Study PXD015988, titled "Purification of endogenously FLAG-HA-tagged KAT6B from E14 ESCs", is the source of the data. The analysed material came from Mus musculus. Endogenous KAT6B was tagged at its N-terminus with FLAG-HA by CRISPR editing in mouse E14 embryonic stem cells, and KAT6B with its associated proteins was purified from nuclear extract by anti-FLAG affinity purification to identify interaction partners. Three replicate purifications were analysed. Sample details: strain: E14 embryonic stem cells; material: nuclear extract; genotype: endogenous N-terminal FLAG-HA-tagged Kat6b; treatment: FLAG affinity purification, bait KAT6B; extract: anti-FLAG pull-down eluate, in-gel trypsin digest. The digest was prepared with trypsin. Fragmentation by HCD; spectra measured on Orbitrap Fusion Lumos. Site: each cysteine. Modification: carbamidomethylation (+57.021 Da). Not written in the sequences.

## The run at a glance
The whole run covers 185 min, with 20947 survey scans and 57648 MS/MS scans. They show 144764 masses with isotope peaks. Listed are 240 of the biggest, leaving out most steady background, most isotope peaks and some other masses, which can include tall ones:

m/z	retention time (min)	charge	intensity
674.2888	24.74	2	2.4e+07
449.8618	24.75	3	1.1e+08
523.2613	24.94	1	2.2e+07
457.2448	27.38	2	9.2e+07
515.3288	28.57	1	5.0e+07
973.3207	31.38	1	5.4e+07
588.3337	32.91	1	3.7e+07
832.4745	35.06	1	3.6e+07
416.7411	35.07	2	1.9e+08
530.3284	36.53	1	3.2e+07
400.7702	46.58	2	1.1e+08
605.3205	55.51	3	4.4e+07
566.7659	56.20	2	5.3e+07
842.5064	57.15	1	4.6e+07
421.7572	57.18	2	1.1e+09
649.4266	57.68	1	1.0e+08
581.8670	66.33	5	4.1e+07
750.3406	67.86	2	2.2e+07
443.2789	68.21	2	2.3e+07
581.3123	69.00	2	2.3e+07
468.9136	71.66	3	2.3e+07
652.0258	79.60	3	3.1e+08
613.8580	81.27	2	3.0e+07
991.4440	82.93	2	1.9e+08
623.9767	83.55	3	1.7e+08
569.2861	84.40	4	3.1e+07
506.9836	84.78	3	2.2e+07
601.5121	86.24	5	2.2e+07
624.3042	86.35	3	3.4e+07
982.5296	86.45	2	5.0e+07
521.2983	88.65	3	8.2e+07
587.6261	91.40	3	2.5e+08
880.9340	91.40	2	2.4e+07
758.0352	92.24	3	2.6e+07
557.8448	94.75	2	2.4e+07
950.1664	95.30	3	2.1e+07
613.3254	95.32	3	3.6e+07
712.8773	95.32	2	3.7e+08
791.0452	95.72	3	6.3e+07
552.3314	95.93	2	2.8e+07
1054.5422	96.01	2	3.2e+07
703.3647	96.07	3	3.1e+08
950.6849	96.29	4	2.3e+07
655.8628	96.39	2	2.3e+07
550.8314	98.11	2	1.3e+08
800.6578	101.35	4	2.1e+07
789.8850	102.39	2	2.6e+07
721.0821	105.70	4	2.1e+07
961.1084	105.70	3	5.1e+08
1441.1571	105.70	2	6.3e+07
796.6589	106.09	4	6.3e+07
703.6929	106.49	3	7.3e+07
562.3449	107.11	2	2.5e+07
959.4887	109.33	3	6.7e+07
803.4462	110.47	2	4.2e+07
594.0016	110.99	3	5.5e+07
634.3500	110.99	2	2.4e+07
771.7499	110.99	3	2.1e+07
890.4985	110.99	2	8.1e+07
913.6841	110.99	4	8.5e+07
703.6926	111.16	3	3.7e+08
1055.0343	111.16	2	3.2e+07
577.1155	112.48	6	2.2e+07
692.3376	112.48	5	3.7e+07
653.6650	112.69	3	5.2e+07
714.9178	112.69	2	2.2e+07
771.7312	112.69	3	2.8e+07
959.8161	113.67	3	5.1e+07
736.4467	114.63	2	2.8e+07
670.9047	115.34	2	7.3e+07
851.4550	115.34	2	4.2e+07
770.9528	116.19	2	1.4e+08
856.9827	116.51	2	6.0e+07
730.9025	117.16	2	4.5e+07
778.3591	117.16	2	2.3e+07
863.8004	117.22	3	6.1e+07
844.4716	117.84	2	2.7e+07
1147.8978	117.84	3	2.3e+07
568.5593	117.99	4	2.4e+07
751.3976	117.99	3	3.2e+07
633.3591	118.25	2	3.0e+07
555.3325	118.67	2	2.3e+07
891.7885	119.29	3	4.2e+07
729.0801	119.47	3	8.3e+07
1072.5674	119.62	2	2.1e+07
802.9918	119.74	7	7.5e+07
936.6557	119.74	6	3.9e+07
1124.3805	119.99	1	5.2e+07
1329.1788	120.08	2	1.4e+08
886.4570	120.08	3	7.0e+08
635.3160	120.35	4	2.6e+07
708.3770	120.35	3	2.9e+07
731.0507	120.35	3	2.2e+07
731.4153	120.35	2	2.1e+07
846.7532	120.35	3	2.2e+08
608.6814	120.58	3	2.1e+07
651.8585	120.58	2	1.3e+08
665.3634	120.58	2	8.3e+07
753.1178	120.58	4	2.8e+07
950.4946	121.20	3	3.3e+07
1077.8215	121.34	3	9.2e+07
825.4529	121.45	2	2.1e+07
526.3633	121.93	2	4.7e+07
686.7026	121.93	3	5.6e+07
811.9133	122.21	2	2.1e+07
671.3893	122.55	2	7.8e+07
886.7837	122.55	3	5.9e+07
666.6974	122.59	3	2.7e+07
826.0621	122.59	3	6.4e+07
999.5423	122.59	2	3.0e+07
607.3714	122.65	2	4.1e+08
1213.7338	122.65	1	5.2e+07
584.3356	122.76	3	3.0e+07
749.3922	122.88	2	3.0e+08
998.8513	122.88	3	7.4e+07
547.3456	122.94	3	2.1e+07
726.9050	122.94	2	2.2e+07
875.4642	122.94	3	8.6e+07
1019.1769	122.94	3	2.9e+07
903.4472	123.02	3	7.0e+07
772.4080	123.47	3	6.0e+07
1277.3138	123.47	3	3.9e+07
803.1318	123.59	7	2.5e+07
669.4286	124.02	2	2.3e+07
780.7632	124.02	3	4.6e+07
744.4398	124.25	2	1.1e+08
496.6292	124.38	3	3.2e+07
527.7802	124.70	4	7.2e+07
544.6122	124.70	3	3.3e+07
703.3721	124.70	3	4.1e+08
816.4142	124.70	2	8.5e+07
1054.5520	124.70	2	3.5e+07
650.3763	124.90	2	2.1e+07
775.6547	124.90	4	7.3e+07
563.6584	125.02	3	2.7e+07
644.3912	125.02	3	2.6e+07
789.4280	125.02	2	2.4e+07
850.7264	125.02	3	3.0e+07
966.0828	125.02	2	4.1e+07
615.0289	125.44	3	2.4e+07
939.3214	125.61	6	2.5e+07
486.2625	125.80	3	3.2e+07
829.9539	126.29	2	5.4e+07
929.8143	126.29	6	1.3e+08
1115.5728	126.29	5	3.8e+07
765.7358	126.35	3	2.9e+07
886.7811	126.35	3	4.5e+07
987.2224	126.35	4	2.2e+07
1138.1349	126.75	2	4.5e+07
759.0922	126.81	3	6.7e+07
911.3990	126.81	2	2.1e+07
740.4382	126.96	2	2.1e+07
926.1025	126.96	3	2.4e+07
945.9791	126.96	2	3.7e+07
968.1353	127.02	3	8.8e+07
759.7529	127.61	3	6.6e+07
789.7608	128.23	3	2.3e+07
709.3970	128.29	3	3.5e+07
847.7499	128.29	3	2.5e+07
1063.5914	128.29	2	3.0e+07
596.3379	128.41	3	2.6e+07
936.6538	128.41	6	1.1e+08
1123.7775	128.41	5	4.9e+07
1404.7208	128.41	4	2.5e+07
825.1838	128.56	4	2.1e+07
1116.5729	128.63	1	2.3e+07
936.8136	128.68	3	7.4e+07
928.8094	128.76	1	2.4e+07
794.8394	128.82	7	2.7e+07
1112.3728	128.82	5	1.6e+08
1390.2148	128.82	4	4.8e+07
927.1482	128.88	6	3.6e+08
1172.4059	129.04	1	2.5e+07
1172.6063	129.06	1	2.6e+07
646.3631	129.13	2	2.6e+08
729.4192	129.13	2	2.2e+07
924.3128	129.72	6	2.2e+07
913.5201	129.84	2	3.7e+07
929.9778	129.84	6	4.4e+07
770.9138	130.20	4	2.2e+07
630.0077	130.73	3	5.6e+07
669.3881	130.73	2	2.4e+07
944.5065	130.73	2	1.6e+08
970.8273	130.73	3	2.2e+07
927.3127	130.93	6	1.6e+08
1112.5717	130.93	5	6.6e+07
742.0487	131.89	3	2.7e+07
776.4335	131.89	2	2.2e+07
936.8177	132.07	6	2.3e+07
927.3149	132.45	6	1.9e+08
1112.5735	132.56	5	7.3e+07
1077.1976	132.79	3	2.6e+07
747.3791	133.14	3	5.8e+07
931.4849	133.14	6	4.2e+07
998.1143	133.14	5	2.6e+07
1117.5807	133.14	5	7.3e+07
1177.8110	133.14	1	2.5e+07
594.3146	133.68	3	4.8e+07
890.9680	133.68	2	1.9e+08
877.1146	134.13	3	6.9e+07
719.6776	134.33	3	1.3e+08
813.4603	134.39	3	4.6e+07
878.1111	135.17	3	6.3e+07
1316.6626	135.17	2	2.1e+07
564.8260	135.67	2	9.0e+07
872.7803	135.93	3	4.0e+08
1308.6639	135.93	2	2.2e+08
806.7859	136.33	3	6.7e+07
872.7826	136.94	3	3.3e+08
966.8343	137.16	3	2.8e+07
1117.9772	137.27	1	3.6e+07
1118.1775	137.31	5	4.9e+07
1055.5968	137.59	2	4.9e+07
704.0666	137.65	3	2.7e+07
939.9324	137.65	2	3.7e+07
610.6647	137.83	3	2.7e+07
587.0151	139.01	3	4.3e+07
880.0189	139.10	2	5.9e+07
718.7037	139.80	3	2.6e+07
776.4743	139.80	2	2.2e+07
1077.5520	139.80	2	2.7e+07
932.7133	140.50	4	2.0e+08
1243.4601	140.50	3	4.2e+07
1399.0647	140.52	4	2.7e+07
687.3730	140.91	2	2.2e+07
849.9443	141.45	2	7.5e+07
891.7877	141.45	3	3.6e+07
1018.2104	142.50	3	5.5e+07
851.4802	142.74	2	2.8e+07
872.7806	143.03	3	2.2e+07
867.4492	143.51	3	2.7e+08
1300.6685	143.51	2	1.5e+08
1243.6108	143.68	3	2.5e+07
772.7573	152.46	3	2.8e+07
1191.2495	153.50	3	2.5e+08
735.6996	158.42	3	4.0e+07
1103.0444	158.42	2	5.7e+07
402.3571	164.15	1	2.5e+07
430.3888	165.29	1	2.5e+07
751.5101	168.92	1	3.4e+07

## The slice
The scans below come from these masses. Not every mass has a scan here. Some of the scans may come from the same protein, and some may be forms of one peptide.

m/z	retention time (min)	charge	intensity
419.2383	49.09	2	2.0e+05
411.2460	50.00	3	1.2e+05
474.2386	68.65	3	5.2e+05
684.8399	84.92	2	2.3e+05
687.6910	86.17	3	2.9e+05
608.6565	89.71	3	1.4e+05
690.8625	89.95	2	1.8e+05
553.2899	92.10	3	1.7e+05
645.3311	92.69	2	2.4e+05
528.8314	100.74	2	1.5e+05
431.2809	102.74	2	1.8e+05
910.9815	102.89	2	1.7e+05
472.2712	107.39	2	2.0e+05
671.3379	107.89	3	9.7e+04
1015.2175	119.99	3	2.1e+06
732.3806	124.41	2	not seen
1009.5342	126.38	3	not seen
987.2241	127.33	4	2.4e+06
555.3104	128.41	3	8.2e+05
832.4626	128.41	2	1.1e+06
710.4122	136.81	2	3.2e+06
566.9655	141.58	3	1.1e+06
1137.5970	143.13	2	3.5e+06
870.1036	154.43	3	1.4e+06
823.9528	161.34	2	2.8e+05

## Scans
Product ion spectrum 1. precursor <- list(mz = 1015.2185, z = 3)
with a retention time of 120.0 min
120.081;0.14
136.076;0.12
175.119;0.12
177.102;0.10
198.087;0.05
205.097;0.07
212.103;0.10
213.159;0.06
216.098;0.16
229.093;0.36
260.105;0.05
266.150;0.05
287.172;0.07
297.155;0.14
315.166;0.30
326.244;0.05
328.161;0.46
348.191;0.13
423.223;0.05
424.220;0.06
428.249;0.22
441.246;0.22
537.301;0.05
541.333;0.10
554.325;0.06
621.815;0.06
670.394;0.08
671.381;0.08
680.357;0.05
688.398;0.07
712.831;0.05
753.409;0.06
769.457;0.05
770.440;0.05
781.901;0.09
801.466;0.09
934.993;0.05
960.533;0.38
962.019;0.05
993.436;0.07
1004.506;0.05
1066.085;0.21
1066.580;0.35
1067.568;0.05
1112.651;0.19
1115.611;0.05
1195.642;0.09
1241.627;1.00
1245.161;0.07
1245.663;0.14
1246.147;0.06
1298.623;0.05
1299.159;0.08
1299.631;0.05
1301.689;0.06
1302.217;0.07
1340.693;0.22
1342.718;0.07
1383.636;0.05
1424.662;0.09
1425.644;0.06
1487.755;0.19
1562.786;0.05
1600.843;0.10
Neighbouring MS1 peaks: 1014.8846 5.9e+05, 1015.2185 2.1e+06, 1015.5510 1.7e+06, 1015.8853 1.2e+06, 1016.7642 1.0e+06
Ions assigned:
  175.119 y1+
  801.466 y7+
  1112.651 y10+
  960.533 y17++
  1066.085 y19++
  1115.611 y20++
  1195.642 y21++
  1245.161 y22++
  1301.689 y23++
  229.093 b2+
  328.161 b3+
  441.246 b4+
  554.325 b5+
  424.220 b4-NH3+
  537.301 b5-NH3+
  326.244 int VLI
  423.223 int PPLD
  680.357 int PPLDEK
  1066.580 y19++ isotope
  1245.663 y22++ isotope
Ranked matches:
  NNVLIVCVPNPPLDEKQPTLPATMLIR as its M+1 isotope: 0.90

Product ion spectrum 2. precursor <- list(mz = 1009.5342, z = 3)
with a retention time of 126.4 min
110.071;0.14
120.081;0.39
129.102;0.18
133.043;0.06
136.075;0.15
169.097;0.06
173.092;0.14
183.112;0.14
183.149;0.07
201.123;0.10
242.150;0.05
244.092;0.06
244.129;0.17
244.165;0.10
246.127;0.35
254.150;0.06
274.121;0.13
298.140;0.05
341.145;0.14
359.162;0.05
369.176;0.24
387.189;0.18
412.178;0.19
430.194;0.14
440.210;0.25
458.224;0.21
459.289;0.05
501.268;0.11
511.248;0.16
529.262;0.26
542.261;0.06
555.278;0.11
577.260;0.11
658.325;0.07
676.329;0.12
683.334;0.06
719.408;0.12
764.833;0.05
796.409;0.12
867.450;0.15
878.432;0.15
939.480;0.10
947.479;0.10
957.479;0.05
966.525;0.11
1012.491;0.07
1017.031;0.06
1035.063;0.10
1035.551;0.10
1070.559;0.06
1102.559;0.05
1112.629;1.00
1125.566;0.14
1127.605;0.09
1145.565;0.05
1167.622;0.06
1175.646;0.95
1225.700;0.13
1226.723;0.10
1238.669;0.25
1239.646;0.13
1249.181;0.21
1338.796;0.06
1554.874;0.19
Ions assigned:
  459.289 y4+
  1112.629 y10+
  1338.796 y12+
  1554.874 y14+
  1035.063 y19++
  1175.646 y22++
  1249.181 y23++
  387.189 b4+
  458.224 b5+
  529.262 b6+
  676.329 b7+
  129.102 y1-H2O+
  369.176 b4-H2O+
  440.210 b5-H2O+
  511.248 b6-H2O+
  658.325 b7-H2O+
  501.268 a6+
  169.097 int PA
  173.092 int TA
  183.112 int VT-H2O
  201.123 int VT
  242.150 int QI
  244.092 int DQ
  244.129 int TAA
  555.278 int PALGTD
  120.081 F immonium
Ranked matches:
  ADVTAAFPALGTDQISELIPGKEELNVVK as its M+1 isotope: 0.90

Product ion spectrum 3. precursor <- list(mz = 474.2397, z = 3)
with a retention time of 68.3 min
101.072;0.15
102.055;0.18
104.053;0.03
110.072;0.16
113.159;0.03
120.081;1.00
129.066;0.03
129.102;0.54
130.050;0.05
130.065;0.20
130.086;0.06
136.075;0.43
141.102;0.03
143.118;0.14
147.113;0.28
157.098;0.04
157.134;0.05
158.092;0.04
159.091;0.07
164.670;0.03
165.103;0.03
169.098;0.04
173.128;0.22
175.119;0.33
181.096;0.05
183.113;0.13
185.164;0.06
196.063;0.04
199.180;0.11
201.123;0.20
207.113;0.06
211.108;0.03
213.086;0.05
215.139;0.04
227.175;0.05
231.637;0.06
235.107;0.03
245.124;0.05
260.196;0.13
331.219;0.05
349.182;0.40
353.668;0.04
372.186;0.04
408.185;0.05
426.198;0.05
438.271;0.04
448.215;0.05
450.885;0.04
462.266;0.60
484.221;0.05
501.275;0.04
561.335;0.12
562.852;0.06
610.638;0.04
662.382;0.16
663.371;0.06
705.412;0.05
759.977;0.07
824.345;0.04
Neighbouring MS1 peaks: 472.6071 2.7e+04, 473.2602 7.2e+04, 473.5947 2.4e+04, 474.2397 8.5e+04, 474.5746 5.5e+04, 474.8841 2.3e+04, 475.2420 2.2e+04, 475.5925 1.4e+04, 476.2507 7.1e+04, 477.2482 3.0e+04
Ions assigned:
  175.119 y1+
  349.182 y3+
  462.266 y4+
  231.637 y4++
  561.335 y5+
  662.382 y6+
  158.092 y1-NH3+
  245.124 y2-NH3+
  426.198 b4-H2O+
  102.055 a1+
  159.091 W immonium
Ranked matches:
  EGKEWETVLSSR: 0.90

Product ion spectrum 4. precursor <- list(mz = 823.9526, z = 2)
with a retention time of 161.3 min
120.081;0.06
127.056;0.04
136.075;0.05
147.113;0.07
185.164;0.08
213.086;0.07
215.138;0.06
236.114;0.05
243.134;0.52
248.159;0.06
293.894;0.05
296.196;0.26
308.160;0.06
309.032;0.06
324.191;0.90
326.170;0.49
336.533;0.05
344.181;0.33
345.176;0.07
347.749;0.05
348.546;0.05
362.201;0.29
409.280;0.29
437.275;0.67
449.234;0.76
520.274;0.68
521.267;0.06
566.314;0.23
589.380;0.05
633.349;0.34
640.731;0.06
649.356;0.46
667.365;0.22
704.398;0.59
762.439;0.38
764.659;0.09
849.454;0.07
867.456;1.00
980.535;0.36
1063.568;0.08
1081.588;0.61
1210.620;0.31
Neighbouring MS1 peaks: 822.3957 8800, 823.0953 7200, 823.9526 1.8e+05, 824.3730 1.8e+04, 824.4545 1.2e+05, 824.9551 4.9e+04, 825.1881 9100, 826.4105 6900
Ions assigned:
  147.113 y1+
  248.159 y2+
  362.201 y3+
  449.234 y4+
  520.274 y5+
  633.349 y6+
  704.398 y7+
  867.456 y8+
  980.535 y9+
  1081.588 y10+
  1210.620 y11+
  324.191 b3+
  437.275 b4+
  566.314 b5+
  667.365 b6+
  345.176 y3-NH3+
  344.181 y7-NH3++
  849.454 y8-H2O+
  1063.568 y10-H2O+
  649.356 b6-H2O+
  762.439 b7-H2O+
  296.196 a3+
  409.280 a4+
  215.138 int TL
  243.134 int LE
  136.075 Y immonium
Ranked matches:
  (pyro)-QLVLETLYALASNTK: 0.99

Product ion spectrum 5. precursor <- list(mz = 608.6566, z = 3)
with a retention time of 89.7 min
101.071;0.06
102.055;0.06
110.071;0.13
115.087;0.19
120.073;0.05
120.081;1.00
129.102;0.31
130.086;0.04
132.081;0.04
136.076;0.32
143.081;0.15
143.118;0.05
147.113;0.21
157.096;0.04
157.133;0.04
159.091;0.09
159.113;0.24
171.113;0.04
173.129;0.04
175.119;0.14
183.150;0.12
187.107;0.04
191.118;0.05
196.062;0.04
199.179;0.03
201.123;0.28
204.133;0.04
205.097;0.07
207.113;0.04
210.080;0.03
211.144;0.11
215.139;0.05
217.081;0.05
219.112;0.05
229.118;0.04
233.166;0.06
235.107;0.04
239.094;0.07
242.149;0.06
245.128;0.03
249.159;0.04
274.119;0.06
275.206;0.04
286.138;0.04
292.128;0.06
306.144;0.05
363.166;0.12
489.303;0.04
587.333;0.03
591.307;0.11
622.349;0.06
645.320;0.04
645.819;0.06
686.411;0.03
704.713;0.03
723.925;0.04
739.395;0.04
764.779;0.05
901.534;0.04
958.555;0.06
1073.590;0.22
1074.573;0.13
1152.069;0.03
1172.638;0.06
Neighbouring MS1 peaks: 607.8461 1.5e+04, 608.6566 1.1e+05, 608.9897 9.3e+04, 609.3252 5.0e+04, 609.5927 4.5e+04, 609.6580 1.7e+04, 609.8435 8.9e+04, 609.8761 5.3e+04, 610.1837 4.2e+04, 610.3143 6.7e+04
Ions assigned:
  147.113 y1+
  275.206 y2+
  489.303 y4+
  901.534 y8+
  958.555 y9+
  1073.590 y10+
  1172.638 y11+
  622.349 y12++
  739.395 y14++
  143.081 b2+
  129.102 y1-H2O+
  130.086 y1-NH3+
  187.107 y3-NH3++
  686.411 y6-NH3+
  115.087 a2+
  274.119 int FGS-H2O
  286.138 int AVN(deam)
  292.128 int FGS
  306.144 int SFA
  363.166 int AFGS
  120.081 F immonium
Ranked matches:
  AAFGSFAVN(deam)GPTTLVDKK: 0.99

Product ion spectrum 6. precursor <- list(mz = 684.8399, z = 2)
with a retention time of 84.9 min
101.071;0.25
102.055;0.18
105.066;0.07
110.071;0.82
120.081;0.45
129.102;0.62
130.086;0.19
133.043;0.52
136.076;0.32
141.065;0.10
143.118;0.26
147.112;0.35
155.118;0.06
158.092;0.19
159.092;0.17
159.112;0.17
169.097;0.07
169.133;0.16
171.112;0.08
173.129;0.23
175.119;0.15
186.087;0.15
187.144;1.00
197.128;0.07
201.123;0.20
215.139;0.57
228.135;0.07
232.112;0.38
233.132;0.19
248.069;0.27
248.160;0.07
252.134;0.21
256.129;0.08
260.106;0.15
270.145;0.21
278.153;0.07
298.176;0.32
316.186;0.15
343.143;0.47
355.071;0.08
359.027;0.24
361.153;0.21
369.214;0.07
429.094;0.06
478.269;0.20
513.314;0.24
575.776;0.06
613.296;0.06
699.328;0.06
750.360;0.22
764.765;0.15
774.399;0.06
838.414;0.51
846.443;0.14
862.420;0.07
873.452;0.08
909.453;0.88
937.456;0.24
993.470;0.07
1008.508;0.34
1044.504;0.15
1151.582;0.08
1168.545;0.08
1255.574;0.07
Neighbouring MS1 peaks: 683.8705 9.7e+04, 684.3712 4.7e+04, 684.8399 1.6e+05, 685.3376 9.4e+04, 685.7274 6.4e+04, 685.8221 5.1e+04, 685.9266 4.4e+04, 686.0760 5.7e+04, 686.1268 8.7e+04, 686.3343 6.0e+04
Ions assigned:
  147.112 y1+
  278.153 y2+
  478.269 y4+
  838.414 y7+
  909.453 y8+
  1168.545 y10+
  1255.574 y11+
  201.123 b2+
  361.153 b3+
  129.102 y1-H2O+
  130.086 y1-NH3+
  575.776 y10-H2O++
  343.143 b3-H2O+
  173.129 a2+
  133.043 C(cam) immonium
Ranked matches:
  LSCVASCLSLMK: 0.99

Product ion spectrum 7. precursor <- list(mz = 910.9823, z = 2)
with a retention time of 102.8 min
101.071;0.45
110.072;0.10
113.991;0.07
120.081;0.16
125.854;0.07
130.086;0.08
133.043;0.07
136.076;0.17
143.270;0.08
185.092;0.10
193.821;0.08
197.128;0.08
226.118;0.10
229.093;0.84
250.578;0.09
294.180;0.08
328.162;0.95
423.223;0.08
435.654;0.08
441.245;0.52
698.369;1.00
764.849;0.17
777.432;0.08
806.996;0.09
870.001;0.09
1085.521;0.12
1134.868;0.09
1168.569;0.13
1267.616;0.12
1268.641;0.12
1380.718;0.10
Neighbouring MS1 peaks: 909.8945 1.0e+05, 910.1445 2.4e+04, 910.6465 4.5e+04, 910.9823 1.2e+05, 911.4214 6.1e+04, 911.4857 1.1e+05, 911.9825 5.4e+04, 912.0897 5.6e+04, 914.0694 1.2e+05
Ions assigned:
  698.369 y6+
  1168.569 y10+
  1380.718 y12+
  229.093 b2+
  328.162 b3+
  441.245 b4+
  130.086 y1-NH3+
  197.128 int VP
  423.223 int PPLD
  133.043 C(cam) immonium
Ranked matches:
  NNVLIVCVPNPPLDEK: 0.90

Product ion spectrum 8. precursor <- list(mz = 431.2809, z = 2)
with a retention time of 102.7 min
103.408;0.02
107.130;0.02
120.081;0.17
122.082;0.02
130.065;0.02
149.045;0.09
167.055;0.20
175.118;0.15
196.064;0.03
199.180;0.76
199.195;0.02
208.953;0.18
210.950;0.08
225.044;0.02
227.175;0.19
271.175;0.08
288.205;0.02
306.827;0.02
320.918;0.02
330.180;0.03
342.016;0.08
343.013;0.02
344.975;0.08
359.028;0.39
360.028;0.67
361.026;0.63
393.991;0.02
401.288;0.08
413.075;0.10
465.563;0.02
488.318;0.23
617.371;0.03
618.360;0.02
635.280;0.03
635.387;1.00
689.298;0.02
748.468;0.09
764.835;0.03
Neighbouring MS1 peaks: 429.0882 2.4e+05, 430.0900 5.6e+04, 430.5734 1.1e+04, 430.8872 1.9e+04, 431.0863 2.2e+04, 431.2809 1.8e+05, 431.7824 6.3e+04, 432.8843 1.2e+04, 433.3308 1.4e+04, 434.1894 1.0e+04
Ions assigned:
  175.118 y1+
  288.205 y2+
  401.288 y3+
  488.318 y4+
  635.387 y5+
  748.468 y6+
  227.175 b2+
  271.175 y2-NH3+
  617.371 y5-H2O+
  618.360 y5-NH3+
  199.180 a2+
  120.081 F immonium
Ranked matches:
  LIFSLLR: 0.98

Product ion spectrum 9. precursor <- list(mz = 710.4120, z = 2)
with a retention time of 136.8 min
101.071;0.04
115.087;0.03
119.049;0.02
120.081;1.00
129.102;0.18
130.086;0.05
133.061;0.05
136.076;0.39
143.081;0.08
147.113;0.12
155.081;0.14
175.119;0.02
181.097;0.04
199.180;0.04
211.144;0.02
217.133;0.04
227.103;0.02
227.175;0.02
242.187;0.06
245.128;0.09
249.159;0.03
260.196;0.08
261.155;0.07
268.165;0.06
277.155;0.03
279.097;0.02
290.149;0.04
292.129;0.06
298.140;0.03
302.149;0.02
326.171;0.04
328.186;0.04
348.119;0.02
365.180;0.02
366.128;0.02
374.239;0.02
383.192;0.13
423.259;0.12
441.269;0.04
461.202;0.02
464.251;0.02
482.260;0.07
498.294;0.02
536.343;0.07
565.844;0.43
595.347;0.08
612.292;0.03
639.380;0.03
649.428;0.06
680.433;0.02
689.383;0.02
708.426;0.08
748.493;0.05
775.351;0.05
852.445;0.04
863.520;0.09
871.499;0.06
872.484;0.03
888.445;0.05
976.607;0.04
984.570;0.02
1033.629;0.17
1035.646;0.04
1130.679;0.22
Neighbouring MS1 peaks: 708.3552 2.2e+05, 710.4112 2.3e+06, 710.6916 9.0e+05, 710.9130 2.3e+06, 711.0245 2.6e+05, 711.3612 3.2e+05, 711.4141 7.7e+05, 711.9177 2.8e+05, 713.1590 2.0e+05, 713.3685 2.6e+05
Ions assigned:
  147.113 y1+
  260.196 y2+
  423.259 y3+
  536.343 y4+
  649.428 y5+
  748.493 y6+
  863.520 y7+
  976.607 y8+
  1033.629 y9+
  1130.679 y10+
  565.844 y10++
  639.380 y11++
  143.081 b2+
  290.149 b3+
  129.102 y1-H2O+
  130.086 y1-NH3+
  242.187 y2-H2O+
  115.087 a2+
  155.081 int PG
  199.180 int LI-CO
  217.133 int FP-CO
  227.175 int LI
  245.128 int FP
  249.159 int IY-CO
  268.165 int PGL
  277.155 int IY
  302.149 int FPG
  328.186 int LDV
  383.192 int PGLD
  441.269 int LDVL
  482.260 int PGLDV
  595.347 int PGLDVL
  120.081 F immonium
  136.076 Y immonium
Ranked matches:
  AAFPGLDVLIYLK: 0.99

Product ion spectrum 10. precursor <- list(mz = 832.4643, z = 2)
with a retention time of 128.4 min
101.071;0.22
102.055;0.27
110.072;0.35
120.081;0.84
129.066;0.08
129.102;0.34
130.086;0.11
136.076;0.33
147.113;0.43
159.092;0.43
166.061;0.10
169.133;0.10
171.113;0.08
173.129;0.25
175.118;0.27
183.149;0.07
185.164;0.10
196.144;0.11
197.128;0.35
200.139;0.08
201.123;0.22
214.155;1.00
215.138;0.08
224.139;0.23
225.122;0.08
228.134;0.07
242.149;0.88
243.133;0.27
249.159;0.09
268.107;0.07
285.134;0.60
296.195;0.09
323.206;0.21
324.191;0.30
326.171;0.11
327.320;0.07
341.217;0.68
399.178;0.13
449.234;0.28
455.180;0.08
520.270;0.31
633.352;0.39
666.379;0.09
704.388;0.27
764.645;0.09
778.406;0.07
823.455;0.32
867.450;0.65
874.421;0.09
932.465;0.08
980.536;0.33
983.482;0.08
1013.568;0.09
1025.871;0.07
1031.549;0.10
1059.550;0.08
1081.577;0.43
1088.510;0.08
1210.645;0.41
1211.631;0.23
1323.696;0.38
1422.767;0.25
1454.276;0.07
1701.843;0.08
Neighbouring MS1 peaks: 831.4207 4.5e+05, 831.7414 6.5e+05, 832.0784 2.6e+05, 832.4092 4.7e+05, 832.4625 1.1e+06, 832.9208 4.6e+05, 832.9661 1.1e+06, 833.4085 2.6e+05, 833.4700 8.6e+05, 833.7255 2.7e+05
Relative to scan 4, the neutral mass is about 17.02 Da heavier. Shared peaks include scan 4's y4+, y5+, y6+, y7+, y8+, y9+, y10+ and y11+. Shifted by that mass: scan 4's b3+ to 341.217.
Ions assigned:
  147.113 y1+
  449.234 y4+
  520.270 y5+
  633.352 y6+
  704.388 y7+
  867.450 y8+
  980.536 y9+
  1081.577 y10+
  1210.645 y11+
  1323.696 y12+
  1422.767 y13+
  242.149 b2+
  341.217 b3+
  129.102 y1-H2O+
  130.086 y1-NH3+
  224.139 b2-H2O+
  225.122 b2-NH3+
  323.206 b3-H2O+
  324.191 b3-NH3+
  666.379 b6-H2O+
  1013.568 b9-H2O+
  101.071 a1+
  214.155 a2+
  823.455 precursor-H2O++
  197.128 int TL-H2O
  215.138 int TL
  243.133 int LE
  102.055 E immonium
  136.076 Y immonium
Ranked matches:
  QLVLETLYALASNTK: 0.99

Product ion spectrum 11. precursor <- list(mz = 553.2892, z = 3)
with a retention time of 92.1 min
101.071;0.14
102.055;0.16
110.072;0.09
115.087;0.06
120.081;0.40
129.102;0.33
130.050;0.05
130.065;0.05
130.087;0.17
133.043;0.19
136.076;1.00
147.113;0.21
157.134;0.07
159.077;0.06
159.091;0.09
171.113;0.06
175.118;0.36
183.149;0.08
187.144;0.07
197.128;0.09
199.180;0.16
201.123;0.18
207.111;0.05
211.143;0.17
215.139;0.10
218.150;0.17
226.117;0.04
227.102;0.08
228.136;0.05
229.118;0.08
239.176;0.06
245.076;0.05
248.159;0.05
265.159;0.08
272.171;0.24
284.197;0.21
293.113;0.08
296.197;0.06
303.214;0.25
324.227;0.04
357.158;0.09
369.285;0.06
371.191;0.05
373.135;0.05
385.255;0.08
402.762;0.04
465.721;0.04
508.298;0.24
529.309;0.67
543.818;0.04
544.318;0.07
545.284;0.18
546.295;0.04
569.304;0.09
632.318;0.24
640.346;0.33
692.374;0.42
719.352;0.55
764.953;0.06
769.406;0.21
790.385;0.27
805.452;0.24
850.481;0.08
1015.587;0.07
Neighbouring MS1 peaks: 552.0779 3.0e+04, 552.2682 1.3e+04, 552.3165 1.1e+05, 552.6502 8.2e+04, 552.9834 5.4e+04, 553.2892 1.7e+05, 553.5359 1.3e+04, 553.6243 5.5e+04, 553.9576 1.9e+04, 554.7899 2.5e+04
Ions assigned:
  175.118 y1+
  272.171 y2+
  385.255 y3+
  545.284 y4+
  632.318 y5+
  719.352 y6+
  790.385 y7+
  171.113 b2+
  284.197 b3+
  769.406 b7+
  371.191 int IQE
  373.135 int QED
  101.071 Q immonium
  102.055 E immonium
  133.043 C(cam) immonium
Ranked matches:
  LGLIQEDVASSCIPR: 0.99
Likely interfering peptide: CPVVLAPLLYPEKR (3+), giving y2+ 303.214, b3+ 357.158, y4+ 529.309, b6+ 640.346, y5+ 692.374, y6+ 805.452, b8+ 850.481, y8+ 1015.587

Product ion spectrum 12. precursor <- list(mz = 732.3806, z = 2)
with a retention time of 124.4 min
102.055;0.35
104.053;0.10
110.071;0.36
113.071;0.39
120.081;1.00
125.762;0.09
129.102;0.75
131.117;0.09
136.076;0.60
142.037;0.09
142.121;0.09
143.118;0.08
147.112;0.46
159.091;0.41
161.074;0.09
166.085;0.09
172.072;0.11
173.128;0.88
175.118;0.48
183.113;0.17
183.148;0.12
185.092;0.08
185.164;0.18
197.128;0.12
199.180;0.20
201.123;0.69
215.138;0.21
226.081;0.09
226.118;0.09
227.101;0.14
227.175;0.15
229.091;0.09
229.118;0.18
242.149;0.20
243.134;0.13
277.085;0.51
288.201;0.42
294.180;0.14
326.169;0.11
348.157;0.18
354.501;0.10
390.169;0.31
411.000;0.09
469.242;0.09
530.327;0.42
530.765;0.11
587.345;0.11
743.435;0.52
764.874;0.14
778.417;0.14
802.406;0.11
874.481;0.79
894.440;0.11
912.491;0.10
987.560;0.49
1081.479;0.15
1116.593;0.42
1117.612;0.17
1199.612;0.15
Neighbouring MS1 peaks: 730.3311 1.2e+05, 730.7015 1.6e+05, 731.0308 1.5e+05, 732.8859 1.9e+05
Ions assigned:
  175.118 y1+
  288.201 y2+
  530.327 y4+
  743.435 y6+
  874.481 y7+
  987.560 y8+
  1116.593 y9+
  201.123 b2+
  348.157 b3+
  183.113 b2-H2O+
  173.128 a2+
  390.169 int IM(ox)E
  102.055 E immonium
  104.053 M immonium
Ranked matches:
  SIM(ox)ELMNVLELR: 0.99

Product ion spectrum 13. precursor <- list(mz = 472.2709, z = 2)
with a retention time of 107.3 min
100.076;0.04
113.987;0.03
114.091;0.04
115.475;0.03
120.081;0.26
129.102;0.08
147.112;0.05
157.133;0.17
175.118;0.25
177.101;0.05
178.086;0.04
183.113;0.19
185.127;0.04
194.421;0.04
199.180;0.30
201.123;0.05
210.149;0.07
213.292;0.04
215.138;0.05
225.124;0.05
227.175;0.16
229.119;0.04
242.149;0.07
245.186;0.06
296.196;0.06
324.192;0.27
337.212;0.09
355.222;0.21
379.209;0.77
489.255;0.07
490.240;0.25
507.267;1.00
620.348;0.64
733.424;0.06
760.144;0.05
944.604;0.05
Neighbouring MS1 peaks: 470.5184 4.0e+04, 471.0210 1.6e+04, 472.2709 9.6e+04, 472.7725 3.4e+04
Ions assigned:
  175.118 y1+
  379.209 y3+
  507.267 y4+
  620.348 y5+
  324.192 b3+
  489.255 y4-H2O+
  490.240 y4-NH3+
  183.113 a2+
  296.196 a3+
  199.180 int II-CO
  227.175 int II
  242.149 int IQ
  120.081 F immonium
Ranked matches:
  (pyro)-QVIIQGFR: 0.99

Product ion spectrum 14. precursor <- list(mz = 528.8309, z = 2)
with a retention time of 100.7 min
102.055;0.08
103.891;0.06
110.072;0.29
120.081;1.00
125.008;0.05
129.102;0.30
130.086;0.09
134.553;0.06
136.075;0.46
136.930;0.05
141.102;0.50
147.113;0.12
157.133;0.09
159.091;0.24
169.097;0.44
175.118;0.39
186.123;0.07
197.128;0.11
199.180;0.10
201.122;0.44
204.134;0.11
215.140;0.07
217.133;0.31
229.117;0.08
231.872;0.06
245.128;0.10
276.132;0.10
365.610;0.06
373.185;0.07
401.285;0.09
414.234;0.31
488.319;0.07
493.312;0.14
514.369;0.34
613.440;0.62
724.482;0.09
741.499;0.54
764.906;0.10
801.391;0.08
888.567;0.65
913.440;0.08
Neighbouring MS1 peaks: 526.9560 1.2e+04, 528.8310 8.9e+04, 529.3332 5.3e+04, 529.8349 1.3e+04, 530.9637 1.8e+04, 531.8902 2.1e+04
Ions assigned:
  175.118 y1+
  401.285 y3+
  514.369 y4+
  613.440 y5+
  741.499 y6+
  888.567 y7+
  493.312 y8++
  169.097 b2+
  724.482 y6-NH3+
  141.102 a2+
  217.133 int PF-CO
  245.128 int PF
  276.132 int FQ
  373.185 int PFQ
  120.081 F immonium
Ranked matches:
  APFQVILLR: 0.99

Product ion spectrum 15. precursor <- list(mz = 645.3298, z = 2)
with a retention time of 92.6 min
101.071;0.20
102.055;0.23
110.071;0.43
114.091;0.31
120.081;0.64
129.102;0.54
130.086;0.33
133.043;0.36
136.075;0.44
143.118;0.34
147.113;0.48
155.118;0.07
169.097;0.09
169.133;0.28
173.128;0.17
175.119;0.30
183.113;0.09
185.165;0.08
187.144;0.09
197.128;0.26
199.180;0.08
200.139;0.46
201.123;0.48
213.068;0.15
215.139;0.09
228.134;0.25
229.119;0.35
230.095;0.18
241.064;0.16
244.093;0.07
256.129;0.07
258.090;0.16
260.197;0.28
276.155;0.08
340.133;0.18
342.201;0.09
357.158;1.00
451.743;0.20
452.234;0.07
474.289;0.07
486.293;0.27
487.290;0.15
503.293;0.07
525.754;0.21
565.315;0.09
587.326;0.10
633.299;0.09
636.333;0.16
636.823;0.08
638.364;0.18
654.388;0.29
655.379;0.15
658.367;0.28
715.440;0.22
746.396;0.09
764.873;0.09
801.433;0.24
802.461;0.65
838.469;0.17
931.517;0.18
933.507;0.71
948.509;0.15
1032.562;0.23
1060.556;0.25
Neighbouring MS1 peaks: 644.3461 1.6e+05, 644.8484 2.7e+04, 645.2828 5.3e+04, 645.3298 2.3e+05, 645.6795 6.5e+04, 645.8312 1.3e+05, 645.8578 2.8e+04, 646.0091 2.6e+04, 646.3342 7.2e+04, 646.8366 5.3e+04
Ions assigned:
  147.113 y1+
  260.197 y2+
  474.289 y4+
  715.440 y6+
  802.461 y7+
  933.507 y8+
  1032.562 y9+
  565.315 y10++
  258.090 b2+
  357.158 b3+
  129.102 y1-H2O+
  130.086 y1-NH3+
  133.043 a1+
  230.095 a2+
  636.333 precursor-H2O++
  636.823 precursor-NH3++
  101.071 Q immonium
Ranked matches:
  CPVMSLQDVIK: 0.99

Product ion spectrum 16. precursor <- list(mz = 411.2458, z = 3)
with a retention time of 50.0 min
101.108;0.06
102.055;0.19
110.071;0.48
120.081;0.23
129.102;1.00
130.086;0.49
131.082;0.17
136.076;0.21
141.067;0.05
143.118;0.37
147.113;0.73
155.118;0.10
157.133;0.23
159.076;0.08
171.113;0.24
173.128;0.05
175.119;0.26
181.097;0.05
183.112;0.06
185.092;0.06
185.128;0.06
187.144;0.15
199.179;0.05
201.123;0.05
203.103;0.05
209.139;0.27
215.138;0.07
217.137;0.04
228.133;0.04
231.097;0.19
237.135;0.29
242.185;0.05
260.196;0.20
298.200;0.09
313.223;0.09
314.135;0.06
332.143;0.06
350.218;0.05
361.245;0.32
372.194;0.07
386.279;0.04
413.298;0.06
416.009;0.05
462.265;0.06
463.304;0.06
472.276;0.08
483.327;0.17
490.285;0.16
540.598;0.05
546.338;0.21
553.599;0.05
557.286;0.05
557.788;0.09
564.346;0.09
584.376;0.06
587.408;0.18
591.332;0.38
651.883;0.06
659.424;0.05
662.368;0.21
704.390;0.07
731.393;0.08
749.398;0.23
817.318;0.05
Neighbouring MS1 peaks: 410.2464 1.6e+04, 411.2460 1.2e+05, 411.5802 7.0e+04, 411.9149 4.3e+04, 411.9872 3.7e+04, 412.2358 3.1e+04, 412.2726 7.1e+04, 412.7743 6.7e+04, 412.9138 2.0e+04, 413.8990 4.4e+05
Ions assigned:
  147.113 y1+
  260.196 y2+
  361.245 y3+
  490.285 y4+
  591.332 y5+
  662.368 y6+
  749.398 y7+
  242.185 b2+
  313.223 b3+
  483.327 b5+
  129.102 y1-H2O+
  130.086 y1-NH3+
  472.276 y4-H2O+
  237.135 y4-NH3++
  731.393 y7-H2O+
  101.108 a1+
  314.135 int TET-H2O
  332.143 int TET
  102.055 E immonium
Ranked matches:
  KLAVASATETLK: 0.99

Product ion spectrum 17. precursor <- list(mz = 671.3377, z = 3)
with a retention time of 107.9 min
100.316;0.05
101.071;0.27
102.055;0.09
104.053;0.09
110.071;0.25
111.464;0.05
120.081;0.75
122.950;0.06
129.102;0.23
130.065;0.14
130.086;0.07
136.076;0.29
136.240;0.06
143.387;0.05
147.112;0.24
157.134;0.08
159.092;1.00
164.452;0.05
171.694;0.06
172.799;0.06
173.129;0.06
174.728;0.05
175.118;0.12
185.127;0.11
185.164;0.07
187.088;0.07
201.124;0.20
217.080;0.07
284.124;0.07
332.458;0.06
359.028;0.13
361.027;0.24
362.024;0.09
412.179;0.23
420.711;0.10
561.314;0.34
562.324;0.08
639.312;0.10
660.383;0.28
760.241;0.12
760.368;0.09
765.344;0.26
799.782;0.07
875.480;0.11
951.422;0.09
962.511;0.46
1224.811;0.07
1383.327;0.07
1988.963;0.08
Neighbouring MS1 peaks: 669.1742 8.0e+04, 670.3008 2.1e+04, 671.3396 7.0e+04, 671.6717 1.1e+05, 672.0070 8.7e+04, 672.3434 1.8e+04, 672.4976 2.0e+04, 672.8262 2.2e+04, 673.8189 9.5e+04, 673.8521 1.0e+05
Ions assigned:
  175.118 y1+
  561.314 y4+
  660.383 y5+
  875.480 y7+
  962.511 y8+
  284.124 b3+
  412.179 b4+
  765.344 b7+
  951.422 b8+
  101.071 Q immonium
  159.092 W immonium
Ranked matches:
  DPAQPQQWVSSQVLLCR: 0.99

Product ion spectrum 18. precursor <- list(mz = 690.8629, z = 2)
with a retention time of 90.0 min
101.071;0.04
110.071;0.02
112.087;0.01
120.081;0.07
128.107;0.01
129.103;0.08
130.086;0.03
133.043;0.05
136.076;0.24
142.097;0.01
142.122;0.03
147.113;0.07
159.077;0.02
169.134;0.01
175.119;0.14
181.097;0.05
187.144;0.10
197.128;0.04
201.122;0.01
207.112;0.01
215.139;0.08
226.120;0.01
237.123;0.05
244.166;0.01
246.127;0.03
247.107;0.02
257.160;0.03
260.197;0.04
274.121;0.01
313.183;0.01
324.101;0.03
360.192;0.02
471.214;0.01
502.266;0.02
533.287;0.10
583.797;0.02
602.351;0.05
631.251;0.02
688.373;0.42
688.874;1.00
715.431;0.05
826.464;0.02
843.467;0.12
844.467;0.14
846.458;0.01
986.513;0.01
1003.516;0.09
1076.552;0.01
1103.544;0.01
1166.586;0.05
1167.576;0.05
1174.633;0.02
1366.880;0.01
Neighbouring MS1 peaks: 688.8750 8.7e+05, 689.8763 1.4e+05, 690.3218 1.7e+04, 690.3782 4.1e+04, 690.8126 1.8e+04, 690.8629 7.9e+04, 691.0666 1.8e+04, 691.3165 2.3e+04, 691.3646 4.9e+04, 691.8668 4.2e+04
Ions assigned:
  147.113 y1+
  260.197 y2+
  602.351 y5+
  715.431 y6+
  1003.516 y8+
  502.266 y8++
  1166.586 y9+
  583.797 y9++
  215.139 b2+
  129.103 y1-H2O+
  130.086 y1-NH3+
  826.464 y7-NH3+
  197.128 b2-H2O+
  360.192 b3-H2O+
  187.144 a2+
  101.071 Q immonium
  133.043 C(cam) immonium
  136.076 Y immonium
Ranked matches:
  LTYCQINDIIK: 0.99

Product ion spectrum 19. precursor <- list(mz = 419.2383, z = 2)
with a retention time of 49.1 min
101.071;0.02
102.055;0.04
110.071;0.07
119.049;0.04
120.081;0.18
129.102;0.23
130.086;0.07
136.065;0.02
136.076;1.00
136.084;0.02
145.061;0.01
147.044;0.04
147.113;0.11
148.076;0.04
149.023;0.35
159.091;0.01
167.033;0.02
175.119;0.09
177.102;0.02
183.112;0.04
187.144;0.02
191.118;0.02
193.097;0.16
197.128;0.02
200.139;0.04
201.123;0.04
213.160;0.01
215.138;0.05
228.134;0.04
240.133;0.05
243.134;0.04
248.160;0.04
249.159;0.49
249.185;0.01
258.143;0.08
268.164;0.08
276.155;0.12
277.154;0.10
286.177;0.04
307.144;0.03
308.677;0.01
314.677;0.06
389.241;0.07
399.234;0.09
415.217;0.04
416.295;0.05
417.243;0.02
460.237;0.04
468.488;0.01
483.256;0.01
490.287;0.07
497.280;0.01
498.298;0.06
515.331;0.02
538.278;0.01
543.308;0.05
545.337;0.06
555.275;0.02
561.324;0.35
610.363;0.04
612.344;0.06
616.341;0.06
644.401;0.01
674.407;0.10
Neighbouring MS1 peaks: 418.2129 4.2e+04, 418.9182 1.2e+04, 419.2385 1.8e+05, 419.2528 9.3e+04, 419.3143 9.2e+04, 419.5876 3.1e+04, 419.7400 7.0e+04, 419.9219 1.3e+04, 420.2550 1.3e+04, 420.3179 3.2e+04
Ions assigned:
  147.113 y1+
  276.155 y2+
  389.241 y3+
  490.287 y4+
  561.324 y5+
  674.407 y6+
  277.154 b2+
  129.102 y1-H2O+
  130.086 y1-NH3+
  258.143 y2-H2O+
  543.308 y5-H2O+
  249.159 a2+
  187.144 int TI-CO
  197.128 int TI-H2O
  215.138 int TI
  243.134 int IE
  268.164 int LAT-H2O
  286.177 int LAT
  415.217 int ATIE
  102.055 E immonium
  136.076 Y immonium
Ranked matches:
  YLATIEK: 0.95
  YIATIEK: 0.05
The I/L forms fit the peaks equally well.

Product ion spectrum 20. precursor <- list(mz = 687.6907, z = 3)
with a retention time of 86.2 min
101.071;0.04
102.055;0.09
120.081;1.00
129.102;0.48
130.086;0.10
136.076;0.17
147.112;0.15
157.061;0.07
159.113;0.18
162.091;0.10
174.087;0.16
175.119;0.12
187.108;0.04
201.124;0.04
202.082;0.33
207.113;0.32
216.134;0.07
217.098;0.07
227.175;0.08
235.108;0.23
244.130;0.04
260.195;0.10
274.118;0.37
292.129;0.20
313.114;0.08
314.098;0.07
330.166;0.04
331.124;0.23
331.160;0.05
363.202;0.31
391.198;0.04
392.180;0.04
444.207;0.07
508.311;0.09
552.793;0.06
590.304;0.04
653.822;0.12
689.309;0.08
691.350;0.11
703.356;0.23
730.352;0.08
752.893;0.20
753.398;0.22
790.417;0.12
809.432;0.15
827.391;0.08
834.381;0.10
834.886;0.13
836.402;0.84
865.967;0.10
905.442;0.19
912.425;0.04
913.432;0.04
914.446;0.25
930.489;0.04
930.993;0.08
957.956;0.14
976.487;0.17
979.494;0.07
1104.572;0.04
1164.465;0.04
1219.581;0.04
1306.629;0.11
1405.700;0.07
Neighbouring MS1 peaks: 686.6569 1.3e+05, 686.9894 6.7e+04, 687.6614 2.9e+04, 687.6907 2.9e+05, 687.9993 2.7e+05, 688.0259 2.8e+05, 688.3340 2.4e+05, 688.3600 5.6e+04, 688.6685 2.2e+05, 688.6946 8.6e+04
Ions assigned:
  175.119 y1+
  590.304 y4+
  691.350 y5+
  790.417 y6+
  905.442 y7+
  976.487 y8+
  1104.572 y9+
  552.793 y9++
  1306.629 y11+
  653.822 y11++
  1405.700 y12+
  703.356 y12++
  752.893 y13++
  809.432 y14++
  865.967 y15++
  930.489 y16++
  202.082 b2+
  331.124 b3+
  444.207 b4+
  313.114 b3-H2O+
  314.098 b3-NH3+
  174.087 a2+
  330.166 int SEL
  331.160 int SDK
  101.071 Q immonium
  102.055 E immonium
  753.398 y13++ isotope
  930.993 y16++ isotope
Ranked matches:
  NSELLVVSDKADVTTWQR: 0.99

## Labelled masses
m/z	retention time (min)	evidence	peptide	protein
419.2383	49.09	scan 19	YLATIEK	Nup50 (or a close relative)
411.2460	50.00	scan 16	KLAVASATETLK	Dnajc13
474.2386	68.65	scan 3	EGKEWETVLSSR	Hira
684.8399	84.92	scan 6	LSCVASCLSLMK	Nop14
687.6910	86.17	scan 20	NSELLVVSDKADVTTWQR	Nop14
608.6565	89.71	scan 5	AAFGSFAVN(deam)GPTTLVDKK	Nup50
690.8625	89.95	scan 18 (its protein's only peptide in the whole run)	LTYCQINDIIK	Ska1 (rests on one peptide)
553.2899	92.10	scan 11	LGLIQEDVASSCIPR	Srrm2
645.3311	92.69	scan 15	CPVMSLQDVIK	Nop14
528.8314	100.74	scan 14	APFQVILLR	Tmem201
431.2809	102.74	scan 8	LIFSLLR	Dnajc13
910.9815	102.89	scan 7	NNVLIVCVPNPPLDEK	Nup50
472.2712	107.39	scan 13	(pyro)-QVIIQGFR	Smc3
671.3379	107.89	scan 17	DPAQPQQWVSSQVLLCR	Tmem201
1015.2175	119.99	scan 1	NNVLIVCVPNPPLDEKQPTLPATMLIR as its M+1 isotope	Nup50
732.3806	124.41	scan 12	SIM(ox)ELMNVLELR	Smc3
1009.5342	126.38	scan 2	ADVTAAFPALGTDQISELIPGKEELNVVK as its M+1 isotope	Eif2d
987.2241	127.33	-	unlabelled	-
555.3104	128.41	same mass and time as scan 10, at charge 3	QLVLETLYALASNTK	Dnajc13
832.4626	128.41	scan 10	QLVLETLYALASNTK	Dnajc13
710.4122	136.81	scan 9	AAFPGLDVLIYLK	Nop14
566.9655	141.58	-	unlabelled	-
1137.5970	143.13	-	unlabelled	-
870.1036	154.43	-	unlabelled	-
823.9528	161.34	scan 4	(pyro)-QLVLETLYALASNTK	Dnajc13

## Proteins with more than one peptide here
- Scans 1, 5, 7 and 19: 4 peptides of Nuclear pore complex protein Nup50 (Nup50, Q9JIH2). These scans cover residues 110-127, 192-198 and 420-446 of its 466 residues. 1 of the peptides could also come from a close relative.
- Scans 4, 8, 10 and 16: 3 peptides of DnaJ heat shock protein family (Hsp40) member C13 (Dnajc13, D4AFX7). These scans cover residues 1625-1636, 1781-1787 and 1836-1850 of its 2248 residues.
- Scans 6, 9, 15 and 20: 4 peptides of Nucleolar protein 14 (Nop14, Q8R3N1). These scans cover residues 541-553, 583-593, 647-664 and 688-699 of its 860 residues.
- Scans 12 and 13: 2 peptides of Structural maintenance of chromosomes protein 3 (Smc3, Q9CW03). These scans cover residues 5-12 and 1013-1024 of its 1217 residues.
- Scans 14 and 17: 2 peptides of Transmembrane protein 201 (Tmem201, A2A8U2). These scans cover residues 106-122 and 211-219 of its 664 residues.